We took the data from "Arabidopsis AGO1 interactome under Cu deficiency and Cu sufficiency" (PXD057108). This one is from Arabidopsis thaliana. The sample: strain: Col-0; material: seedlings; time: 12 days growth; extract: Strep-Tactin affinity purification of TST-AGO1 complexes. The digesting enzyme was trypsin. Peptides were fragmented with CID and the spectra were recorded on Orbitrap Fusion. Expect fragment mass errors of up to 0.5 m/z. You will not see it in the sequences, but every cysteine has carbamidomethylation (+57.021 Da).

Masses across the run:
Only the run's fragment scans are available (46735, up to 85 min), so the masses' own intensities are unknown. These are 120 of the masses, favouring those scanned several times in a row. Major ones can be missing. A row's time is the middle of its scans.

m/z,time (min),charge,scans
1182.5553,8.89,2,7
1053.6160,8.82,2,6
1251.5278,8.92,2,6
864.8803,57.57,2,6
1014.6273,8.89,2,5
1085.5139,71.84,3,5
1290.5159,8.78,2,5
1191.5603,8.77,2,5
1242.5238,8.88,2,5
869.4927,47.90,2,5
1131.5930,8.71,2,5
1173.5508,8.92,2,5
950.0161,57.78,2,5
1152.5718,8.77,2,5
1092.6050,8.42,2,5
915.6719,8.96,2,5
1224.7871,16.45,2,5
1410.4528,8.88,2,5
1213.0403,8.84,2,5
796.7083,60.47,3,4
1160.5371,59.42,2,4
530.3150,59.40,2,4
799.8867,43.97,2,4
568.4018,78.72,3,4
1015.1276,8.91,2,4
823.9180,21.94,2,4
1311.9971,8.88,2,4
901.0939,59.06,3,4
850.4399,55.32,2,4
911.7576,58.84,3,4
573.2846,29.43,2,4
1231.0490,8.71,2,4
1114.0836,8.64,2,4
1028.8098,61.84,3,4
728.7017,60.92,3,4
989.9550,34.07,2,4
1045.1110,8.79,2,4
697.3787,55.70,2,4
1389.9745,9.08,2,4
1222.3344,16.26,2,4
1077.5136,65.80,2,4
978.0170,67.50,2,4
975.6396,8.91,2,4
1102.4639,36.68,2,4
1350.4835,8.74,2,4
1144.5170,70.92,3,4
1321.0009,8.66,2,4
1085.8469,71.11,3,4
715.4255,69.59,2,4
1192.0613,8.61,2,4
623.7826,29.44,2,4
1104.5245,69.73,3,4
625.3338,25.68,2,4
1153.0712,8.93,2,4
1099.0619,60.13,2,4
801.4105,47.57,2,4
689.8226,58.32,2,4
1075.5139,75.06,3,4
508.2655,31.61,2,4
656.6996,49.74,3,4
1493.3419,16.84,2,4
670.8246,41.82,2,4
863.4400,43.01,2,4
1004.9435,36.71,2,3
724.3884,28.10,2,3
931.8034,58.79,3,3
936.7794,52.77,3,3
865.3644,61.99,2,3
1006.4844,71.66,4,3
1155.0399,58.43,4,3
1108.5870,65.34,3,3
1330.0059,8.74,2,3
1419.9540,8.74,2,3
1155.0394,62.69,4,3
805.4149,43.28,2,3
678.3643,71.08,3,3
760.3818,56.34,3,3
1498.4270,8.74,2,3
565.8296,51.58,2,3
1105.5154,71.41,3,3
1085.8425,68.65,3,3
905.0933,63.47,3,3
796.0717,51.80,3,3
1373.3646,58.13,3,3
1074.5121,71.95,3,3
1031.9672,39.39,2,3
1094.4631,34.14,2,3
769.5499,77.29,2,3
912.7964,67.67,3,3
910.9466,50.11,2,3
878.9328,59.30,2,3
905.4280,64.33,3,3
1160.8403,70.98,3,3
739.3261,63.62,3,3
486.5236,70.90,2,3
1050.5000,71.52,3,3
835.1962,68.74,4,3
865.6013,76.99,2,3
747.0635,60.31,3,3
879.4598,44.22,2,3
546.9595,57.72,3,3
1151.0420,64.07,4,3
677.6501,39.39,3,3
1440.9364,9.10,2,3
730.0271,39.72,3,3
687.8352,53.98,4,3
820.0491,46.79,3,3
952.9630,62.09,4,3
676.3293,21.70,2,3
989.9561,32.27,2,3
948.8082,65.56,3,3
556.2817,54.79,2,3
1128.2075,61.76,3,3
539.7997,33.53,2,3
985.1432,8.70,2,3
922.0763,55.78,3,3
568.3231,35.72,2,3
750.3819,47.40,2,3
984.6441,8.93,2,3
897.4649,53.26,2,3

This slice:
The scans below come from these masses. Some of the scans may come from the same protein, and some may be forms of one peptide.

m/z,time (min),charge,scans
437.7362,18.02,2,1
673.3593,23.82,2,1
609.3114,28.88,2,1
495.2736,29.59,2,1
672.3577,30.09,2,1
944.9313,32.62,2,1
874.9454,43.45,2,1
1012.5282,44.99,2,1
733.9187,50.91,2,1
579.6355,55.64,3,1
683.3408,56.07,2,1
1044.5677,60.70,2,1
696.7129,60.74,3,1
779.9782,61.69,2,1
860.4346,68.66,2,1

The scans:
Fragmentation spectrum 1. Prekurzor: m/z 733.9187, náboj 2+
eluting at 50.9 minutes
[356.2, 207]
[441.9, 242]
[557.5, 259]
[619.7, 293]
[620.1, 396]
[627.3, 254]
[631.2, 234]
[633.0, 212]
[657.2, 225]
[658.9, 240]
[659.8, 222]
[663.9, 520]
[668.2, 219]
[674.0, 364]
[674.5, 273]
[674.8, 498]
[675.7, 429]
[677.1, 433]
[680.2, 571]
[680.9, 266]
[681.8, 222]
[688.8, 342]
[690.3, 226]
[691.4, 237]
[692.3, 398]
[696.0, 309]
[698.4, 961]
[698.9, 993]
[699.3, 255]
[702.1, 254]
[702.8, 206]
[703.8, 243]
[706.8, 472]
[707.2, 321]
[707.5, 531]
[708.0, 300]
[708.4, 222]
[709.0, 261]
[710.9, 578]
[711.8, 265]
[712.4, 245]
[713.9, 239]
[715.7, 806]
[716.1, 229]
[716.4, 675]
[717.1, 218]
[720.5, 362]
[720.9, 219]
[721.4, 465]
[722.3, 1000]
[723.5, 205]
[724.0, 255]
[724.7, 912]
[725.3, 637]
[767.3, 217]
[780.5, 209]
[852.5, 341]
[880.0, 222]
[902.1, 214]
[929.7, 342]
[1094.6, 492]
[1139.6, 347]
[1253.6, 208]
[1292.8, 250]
Fragment assignments:
mz,ion
557.5,y5
929.7,y8
1139.6,y10
1253.6,y11
627.3,y11 2+
698.4,b6
1094.6,b10
1292.8,b12
356.2,y3-NH3
724.7,precursor-H2O 2+
Rank 1: GRNPLCLVLAPTR (confidence 99%)
Source protein: DEAD-box ATP-dependent RNA helicase 53, mitochondrial (RH53, Q9LUW5)

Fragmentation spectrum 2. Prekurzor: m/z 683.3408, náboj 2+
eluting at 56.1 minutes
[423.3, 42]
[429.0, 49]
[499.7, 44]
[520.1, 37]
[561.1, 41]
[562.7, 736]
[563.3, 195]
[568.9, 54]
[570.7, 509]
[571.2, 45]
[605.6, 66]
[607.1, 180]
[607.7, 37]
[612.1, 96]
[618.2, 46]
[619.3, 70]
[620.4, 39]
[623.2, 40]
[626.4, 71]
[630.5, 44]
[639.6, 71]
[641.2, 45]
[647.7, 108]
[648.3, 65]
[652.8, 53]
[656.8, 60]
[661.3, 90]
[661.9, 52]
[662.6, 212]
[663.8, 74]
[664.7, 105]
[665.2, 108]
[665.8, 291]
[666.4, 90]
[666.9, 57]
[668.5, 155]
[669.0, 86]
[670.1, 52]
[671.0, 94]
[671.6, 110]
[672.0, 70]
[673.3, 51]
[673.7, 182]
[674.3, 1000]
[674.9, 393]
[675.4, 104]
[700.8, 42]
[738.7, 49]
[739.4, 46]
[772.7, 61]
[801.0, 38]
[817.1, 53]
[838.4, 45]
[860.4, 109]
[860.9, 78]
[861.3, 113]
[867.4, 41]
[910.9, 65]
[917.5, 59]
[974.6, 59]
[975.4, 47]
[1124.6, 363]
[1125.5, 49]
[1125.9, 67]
Fragment assignments: no ion series assigned
Rank 1: none found

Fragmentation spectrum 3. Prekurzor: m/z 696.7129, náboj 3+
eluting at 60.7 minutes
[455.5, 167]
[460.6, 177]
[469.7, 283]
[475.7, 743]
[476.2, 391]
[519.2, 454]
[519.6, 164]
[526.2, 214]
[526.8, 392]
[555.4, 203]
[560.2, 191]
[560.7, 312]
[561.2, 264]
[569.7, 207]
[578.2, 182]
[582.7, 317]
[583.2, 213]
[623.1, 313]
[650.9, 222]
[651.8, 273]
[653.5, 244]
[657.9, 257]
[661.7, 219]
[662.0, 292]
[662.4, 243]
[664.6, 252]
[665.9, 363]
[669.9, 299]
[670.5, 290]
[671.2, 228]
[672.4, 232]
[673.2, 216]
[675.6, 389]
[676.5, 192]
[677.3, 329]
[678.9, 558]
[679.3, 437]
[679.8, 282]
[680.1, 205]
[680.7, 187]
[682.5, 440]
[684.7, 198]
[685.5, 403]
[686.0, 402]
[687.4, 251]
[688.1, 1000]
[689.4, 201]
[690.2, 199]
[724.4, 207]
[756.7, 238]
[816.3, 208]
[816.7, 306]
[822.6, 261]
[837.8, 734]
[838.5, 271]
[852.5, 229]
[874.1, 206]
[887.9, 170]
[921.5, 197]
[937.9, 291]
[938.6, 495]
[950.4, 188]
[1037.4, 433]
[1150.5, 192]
Fragment assignments:
mz,ion
950.4,y8
475.7,y8 2+
1037.4,y9
519.2,y9 2+
1150.5,y10
682.5,y12 2+
837.8,y15 2+
938.6,b9
469.7,b9 2+
526.8,b10 2+
662.0,b13 2+
Rank 1: TLTVPVNNVISPSYEEVVK (confidence 90%)
Source protein: hypothetical protein (AT9943_LOCUS18035, A0A7G2F4B1)

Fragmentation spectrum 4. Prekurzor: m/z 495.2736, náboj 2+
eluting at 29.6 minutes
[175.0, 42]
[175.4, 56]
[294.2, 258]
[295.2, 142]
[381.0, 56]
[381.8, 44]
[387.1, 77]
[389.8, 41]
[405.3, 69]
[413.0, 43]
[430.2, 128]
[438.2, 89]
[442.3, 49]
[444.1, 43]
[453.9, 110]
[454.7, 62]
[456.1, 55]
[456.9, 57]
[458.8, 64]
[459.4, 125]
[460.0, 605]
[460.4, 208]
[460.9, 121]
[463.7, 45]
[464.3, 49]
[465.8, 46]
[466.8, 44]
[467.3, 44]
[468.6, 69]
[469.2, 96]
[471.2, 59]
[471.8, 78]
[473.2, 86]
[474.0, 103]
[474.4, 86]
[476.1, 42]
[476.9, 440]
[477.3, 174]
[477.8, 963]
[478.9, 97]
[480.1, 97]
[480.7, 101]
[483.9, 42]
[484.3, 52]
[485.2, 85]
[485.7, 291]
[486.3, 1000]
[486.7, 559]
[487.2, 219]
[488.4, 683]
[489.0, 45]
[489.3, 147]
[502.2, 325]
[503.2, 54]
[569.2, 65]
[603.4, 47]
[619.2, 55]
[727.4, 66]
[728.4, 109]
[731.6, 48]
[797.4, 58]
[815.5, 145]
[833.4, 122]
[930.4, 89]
Fragment assignments:
mz,ion
488.4,y4
603.4,y5
833.4,y7
387.1,b3
502.2,b4
728.4,b6
815.5,b7
484.3,b4-H2O
485.2,b4-NH3
797.4,b7-H2O
486.3,precursor-H2O 2+
503.2,b4 M+1
Rank 1: RTEDLLSR (confidence 99%)
Source protein: Uncharacterized protein (C24_LOCUS13025, A0A5S9XD64)

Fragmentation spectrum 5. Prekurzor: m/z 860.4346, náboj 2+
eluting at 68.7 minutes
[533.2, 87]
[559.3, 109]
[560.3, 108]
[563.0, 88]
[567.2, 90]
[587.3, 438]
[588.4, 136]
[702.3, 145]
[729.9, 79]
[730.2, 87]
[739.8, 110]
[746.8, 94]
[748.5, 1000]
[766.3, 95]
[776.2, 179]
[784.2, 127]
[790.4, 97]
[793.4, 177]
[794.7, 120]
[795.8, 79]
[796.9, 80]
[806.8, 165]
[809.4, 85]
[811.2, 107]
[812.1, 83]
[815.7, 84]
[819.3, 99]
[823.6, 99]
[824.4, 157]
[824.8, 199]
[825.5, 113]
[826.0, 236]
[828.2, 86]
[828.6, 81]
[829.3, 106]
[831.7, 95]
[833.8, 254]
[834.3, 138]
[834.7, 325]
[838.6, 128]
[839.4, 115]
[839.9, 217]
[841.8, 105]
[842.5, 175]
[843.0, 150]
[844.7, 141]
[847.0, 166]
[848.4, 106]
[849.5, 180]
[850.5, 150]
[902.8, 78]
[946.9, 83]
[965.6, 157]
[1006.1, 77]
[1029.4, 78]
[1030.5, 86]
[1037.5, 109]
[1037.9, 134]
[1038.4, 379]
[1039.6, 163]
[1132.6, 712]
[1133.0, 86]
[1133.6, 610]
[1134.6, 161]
Fragment assignments:
mz,ion
1038.4,y9
748.5,y13 2+
811.2,b7
793.4,b7-H2O
Rank 1: [Gln->pyro-Glu]-QLPCSLEDLYKGVSK (confidence 90%)
Source protein: hypothetical protein (AT9943_LOCUS18035, A0A7G2F4B1)

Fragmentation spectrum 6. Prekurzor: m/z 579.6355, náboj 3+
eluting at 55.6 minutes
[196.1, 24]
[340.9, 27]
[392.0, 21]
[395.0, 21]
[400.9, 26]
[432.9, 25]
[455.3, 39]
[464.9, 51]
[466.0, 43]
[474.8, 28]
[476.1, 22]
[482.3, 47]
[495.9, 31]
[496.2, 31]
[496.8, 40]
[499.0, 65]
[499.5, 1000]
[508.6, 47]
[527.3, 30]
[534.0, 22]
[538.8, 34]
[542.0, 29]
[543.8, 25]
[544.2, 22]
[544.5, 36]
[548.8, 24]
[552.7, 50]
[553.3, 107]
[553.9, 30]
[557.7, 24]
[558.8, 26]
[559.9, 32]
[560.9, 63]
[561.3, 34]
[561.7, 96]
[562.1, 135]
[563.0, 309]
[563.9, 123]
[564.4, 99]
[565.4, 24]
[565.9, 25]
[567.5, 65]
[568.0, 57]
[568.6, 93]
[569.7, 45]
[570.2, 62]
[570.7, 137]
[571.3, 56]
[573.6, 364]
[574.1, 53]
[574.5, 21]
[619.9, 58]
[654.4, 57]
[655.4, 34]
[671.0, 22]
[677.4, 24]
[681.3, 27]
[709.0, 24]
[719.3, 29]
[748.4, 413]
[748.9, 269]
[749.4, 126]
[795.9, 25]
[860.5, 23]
Fragment assignments:
mz,ion
748.4,y13 2+
499.5,y13 3+ or b4
573.6,precursor-H2O 3+
Rank 1: QLPCSLEDLYKGVSK (confidence 90%)
Source protein: hypothetical protein (AT9943_LOCUS18035, A0A7G2F4B1)

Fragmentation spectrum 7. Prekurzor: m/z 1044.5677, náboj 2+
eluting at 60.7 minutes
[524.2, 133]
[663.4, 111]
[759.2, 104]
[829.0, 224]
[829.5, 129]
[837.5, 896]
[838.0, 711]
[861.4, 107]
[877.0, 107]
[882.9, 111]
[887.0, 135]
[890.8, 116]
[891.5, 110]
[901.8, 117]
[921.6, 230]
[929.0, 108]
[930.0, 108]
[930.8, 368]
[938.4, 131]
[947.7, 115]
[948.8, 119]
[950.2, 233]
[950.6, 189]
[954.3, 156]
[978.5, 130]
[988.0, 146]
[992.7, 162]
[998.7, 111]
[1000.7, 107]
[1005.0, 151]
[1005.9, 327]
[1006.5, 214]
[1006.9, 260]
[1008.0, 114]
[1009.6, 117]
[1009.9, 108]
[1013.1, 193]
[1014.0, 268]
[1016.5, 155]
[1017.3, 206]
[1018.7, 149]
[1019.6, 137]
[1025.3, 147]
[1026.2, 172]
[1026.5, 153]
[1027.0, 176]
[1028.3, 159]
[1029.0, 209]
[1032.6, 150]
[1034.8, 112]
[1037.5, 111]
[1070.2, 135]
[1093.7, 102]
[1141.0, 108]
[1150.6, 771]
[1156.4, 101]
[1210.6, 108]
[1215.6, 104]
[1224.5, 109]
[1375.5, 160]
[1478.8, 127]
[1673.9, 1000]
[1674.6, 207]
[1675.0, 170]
The same neutral mass as scan 3, at another charge and at about the same time. The peaks in common include scan 3's b9, y8, y9, y10 and y15 2+.
Fragment assignments:
mz,ion
950.6,y8
1037.5,y9
1150.6,y10
1673.9,y15
837.5,y15 2+
887.0,y16 2+
938.4,b9
921.6,b9-NH3
Rank 1: TLTVPVNNVISPSYEEVVK (confidence 90%)
Source protein: hypothetical protein (AT9943_LOCUS18035, A0A7G2F4B1)

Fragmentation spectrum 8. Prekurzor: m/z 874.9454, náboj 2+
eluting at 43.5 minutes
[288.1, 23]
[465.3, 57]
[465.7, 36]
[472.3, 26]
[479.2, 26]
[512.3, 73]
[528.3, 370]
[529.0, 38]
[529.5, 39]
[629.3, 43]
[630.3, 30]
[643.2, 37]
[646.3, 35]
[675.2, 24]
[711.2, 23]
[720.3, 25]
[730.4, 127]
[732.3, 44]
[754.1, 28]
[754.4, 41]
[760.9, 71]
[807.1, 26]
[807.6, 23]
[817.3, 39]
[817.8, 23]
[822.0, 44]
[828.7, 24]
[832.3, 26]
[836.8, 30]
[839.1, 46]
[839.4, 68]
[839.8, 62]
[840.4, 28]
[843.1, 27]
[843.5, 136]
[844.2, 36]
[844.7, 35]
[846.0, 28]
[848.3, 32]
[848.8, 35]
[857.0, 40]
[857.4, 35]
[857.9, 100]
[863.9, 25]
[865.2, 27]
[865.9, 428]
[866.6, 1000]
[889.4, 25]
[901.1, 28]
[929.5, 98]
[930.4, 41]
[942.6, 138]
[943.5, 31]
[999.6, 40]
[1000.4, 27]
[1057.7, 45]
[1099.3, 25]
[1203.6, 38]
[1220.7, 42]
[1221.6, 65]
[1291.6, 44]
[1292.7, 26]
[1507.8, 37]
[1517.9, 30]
Fragment assignments:
mz,ion
528.3,y4
730.4,y6
843.5,y7
942.6,y8
1057.7,y9
1220.7,y10
1507.8,y13
754.4,y13 2+
1221.6,b11
512.3,b5-NH3
889.4,b8-NH3
865.9,precursor-H2O 2+
943.5,y8 M+1
Rank 1: QISEAYDVLSDPQKR (confidence 99%)
Source protein: hypothetical protein (AT9943_LOCUS18035, A0A7G2F4B1)

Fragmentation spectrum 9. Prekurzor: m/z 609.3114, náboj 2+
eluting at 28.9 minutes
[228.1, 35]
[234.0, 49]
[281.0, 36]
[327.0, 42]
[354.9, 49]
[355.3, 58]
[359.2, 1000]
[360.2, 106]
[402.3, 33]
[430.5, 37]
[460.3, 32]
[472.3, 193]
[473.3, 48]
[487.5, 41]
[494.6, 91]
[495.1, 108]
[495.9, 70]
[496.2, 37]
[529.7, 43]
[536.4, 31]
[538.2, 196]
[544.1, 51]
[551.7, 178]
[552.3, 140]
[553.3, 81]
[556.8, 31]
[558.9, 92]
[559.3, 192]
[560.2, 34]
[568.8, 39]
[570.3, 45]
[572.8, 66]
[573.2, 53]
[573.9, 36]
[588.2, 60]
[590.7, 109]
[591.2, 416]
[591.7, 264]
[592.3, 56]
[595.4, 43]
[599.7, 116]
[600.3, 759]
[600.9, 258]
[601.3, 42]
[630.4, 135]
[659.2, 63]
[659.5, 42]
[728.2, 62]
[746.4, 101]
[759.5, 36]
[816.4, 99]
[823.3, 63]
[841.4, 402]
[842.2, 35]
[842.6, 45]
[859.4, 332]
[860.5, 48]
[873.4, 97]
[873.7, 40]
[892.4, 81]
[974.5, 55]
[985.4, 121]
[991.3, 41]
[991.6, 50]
Fragment assignments:
mz,ion
359.2,y3
472.3,y4
559.3,y5
630.4,y6
759.5,y7
816.4,y8
873.4,y9
974.5,y10
538.2,y11 2+
402.3,b5
588.2,b7
746.4,b9
859.4,b10
570.3,b7-H2O
841.4,b10-H2O
600.3,precursor-H2O 2+
360.2,y3 M+1
473.3,y4 M+1
560.2,y5 M+1
860.5,b10 M+1
Rank 1: AATTGGEASIPSR (confidence 99%)
Source protein: hypothetical protein (AT9943_LOCUS18035, A0A7G2F4B1)

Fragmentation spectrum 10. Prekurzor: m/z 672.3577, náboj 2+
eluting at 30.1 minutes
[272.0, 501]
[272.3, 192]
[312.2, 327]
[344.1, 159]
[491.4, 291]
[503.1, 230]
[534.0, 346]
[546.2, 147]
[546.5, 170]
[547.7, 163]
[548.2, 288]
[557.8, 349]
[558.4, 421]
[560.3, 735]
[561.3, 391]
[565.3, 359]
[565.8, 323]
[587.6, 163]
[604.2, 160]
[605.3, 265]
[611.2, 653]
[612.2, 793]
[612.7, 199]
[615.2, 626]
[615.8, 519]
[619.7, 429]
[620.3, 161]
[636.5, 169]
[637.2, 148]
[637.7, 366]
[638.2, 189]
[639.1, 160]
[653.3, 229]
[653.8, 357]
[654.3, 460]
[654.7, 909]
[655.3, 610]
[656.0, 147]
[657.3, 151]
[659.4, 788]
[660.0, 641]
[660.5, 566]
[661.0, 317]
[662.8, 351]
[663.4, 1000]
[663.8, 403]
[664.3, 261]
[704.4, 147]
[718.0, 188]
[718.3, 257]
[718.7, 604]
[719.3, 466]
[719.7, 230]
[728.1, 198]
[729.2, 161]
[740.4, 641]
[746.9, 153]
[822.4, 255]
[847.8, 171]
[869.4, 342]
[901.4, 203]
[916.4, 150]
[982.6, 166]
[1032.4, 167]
Fragment assignments:
mz,ion
312.2,y2
612.2,y5
740.4,y6
869.4,y7
982.6,y8
565.3,y9 2+
615.8,y10 2+
604.2,b5
1032.4,b9
344.1,b3-H2O
663.4,precursor-H2O 2+
Rank 1: ITFLEKGNEHR (confidence 99%)
Source protein: hypothetical protein (AT9943_LOCUS18035, A0A7G2F4B1)

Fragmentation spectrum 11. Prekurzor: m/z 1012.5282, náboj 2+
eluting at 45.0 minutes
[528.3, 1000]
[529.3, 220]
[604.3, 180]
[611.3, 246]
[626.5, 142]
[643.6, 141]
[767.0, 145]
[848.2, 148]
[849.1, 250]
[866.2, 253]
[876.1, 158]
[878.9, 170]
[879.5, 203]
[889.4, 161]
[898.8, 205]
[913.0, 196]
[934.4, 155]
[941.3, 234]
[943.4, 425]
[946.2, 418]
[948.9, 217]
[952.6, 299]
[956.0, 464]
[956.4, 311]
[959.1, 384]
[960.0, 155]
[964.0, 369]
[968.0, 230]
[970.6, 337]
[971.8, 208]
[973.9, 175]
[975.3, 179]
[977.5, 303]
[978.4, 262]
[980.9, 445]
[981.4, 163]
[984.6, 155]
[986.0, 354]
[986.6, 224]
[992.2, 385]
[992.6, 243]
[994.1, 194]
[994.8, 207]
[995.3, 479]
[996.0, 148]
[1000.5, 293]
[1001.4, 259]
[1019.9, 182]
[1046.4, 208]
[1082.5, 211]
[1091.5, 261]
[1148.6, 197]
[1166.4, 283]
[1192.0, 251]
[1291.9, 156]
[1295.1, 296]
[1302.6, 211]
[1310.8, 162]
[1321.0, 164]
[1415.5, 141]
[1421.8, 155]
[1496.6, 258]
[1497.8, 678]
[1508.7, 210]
Fragment assignments:
mz,ion
528.3,y4
1291.9,y11
604.3,b5
1082.5,b9
1496.6,b13
529.3,y4 M+1
Rank 1: FKQISEAYDVLSDPQKR (confidence 90%)
Source protein: hypothetical protein (AT9943_LOCUS18035, A0A7G2F4B1)

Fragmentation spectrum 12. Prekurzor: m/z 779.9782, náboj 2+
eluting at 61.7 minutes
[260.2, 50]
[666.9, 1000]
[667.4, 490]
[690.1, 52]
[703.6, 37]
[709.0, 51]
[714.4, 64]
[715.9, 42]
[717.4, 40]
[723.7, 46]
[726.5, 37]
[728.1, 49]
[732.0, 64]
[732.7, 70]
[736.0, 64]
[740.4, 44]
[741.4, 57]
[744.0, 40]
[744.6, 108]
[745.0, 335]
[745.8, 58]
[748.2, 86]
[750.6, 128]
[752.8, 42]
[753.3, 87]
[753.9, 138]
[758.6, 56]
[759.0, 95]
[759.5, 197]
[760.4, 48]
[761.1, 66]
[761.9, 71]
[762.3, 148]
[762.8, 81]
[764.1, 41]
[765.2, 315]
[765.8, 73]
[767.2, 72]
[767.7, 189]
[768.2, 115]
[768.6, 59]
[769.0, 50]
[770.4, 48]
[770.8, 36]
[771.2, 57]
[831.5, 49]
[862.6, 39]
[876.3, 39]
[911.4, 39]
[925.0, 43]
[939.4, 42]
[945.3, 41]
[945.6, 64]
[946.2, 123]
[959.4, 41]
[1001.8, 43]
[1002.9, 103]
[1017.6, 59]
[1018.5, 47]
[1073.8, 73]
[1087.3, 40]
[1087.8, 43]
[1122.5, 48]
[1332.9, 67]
Fragment assignments:
mz,ion
260.2,y2
831.5,y7
1122.5,y9
1332.9,y11
666.9,y11 2+
Rank 1: ILPIYKEVITELK (confidence 98%)
Source protein: 5-methyltetrahydropteroyltriglutamate--homocysteine methyltransferase 1 (MS1, O50008)

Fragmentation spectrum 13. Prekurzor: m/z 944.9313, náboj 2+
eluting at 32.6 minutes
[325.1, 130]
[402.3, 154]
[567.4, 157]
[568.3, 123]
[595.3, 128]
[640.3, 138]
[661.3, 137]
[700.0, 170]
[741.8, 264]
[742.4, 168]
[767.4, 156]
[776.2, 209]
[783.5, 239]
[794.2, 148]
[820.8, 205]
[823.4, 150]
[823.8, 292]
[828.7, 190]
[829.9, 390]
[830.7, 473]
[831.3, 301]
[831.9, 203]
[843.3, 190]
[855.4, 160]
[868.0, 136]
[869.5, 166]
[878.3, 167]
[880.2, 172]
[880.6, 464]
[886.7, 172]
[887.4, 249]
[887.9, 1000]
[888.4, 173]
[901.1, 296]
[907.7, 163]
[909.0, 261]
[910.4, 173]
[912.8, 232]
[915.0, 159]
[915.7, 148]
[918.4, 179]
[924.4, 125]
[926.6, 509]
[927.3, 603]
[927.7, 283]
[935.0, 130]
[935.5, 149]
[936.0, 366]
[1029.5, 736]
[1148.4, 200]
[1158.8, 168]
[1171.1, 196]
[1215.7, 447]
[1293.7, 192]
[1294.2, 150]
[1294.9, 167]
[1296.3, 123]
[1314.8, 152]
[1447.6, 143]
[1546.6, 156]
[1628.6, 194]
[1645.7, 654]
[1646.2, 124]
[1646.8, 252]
Fragment assignments:
mz,ion
855.4,y8
1029.5,y10
1158.8,y11
1215.7,y12
829.9,y16 2+
1148.4,b11
1447.6,b14
1546.6,b15
1645.7,b16
325.1,y3-H2O
924.4,y9-H2O
843.3,b8-NH3
1628.6,b16-NH3
936.0,precursor-H2O 2+
Rank 1: TENNTNGESSNPSDVVPK (confidence 99%)
Source protein: Uncharacterized protein (C24_LOCUS13025, A0A5S9XD64)

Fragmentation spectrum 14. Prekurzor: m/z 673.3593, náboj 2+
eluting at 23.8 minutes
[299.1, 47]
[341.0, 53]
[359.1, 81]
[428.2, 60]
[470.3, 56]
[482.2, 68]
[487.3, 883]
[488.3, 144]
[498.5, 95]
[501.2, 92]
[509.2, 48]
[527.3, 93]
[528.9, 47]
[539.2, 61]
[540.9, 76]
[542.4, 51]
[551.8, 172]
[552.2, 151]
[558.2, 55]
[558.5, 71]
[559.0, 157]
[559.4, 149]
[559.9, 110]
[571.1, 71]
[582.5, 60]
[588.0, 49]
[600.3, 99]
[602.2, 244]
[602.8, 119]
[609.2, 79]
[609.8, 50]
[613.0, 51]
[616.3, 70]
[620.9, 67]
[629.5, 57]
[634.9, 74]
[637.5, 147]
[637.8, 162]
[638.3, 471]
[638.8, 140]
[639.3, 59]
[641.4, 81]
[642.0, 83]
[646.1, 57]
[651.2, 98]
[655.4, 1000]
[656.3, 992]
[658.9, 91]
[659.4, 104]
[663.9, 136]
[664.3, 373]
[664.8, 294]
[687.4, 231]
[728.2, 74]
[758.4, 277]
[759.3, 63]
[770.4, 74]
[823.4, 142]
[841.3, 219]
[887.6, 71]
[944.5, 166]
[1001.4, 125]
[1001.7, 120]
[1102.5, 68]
Relative to scan 9, the neutral mass is about 128.10 Da heavier. Moved by the same mass: scan 9's y3 to 487.3 (y4 here), y5 to 687.4 (y6 here), y6 to 758.4 (y7 here), y7 to 887.6 (y8 here), y8 to 944.5 (y9 here).
Fragment assignments:
mz,ion
487.3,y4
687.4,y6
758.4,y7
887.6,y8
944.5,y9
1001.4,y10
501.2,y10 2+
1102.5,y11
551.8,y11 2+
602.2,y12 2+
638.3,y13 2+
470.3,y4-NH3
841.3,b10-H2O
600.3,y5 or b13 2+
664.3,precursor-H2O 2+
488.3,y4 M+1
759.3,y7 M+1
Rank 1: AATTGGEASIPSRK (confidence 99%)
Source protein: hypothetical protein (AT9943_LOCUS18035, A0A7G2F4B1)

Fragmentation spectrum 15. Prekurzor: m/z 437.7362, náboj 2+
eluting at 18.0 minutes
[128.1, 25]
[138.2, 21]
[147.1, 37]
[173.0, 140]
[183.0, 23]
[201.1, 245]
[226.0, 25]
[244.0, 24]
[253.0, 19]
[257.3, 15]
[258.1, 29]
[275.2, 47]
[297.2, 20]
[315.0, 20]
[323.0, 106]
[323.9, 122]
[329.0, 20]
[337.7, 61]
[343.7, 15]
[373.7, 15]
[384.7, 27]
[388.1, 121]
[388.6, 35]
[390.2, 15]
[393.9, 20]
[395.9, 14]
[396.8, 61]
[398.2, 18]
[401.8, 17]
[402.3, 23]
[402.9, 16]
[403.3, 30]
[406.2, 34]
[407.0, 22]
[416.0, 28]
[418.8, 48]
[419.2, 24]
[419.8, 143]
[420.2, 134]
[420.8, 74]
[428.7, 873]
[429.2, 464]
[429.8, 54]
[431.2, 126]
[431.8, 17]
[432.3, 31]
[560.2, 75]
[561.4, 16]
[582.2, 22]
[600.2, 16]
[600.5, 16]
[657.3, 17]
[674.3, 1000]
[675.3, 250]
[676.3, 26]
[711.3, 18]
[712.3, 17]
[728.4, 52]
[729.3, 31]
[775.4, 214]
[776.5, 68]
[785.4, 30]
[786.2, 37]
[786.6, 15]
Fragment assignments:
mz,ion
147.1,y1
275.2,y2
431.2,y4
674.3,y6
337.7,y6 2+
775.4,y7
388.1,y7 2+
201.1,b2
728.4,b7
258.1,y2-NH3
183.0,b2-H2O
297.2,b3-H2O
582.2,b6-H2O
173.0,a2
428.7,precursor-H2O 2+
675.3,y6 M+1
729.3,b7 M+1
776.5,y7 M+1
Rank 1: VTNEGVQK (confidence 90%)
Source protein: 5-methyltetrahydropteroyltriglutamate--homocysteine methyltransferase 1 (MS1, O50008)

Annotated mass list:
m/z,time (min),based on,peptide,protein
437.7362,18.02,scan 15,VTNEGVQK,MS1
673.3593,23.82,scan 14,AATTGGEASIPSRK,hypothetical protein (A0A7G2F4B1)
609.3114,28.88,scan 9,AATTGGEASIPSR,hypothetical protein (A0A7G2F4B1)
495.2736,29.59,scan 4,RTEDLLSR,Uncharacterized protein (A0A5S9XD64)
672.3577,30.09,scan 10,ITFLEKGNEHR,hypothetical protein (A0A7G2F4B1)
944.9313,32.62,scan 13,TENNTNGESSNPSDVVPK,Uncharacterized protein (A0A5S9XD64)
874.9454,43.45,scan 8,QISEAYDVLSDPQKR,hypothetical protein (A0A7G2F4B1)
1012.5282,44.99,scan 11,FKQISEAYDVLSDPQKR,hypothetical protein (A0A7G2F4B1)
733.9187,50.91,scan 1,GRNPLCLVLAPTR,RH53
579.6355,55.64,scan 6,QLPCSLEDLYKGVSK,hypothetical protein (A0A7G2F4B1)
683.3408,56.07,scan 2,no label,-
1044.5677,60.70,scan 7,TLTVPVNNVISPSYEEVVK,hypothetical protein (A0A7G2F4B1)
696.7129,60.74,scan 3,TLTVPVNNVISPSYEEVVK,hypothetical protein (A0A7G2F4B1)
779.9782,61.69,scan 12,ILPIYKEVITELK,MS1
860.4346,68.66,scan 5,[Gln->pyro-Glu]-QLPCSLEDLYKGVSK,hypothetical protein (A0A7G2F4B1)

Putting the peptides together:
- Scans 3, 5, 6, 7, 8, 9, 10, 11 and 14: 7 peptides of hypothetical protein (AT9943_LOCUS18035, A0A7G2F4B1). These scans cover residues 1380-1396, 1476-1489, 1496-1510, 1546-1556 and 1608-1626 of its 1668 residues.
- Scans 4 and 13: 2 peptides of Uncharacterized protein (C24_LOCUS13025, A0A5S9XD64). These scans cover residues 223-230 and 747-764 of its 838 residues.
- Scans 12 and 15: 2 peptides of 5-methyltetrahydropteroyltriglutamate--homocysteine methyltransferase 1 (MS1, O50008). These scans cover residues 184-196 and 393-400 of its 765 residues.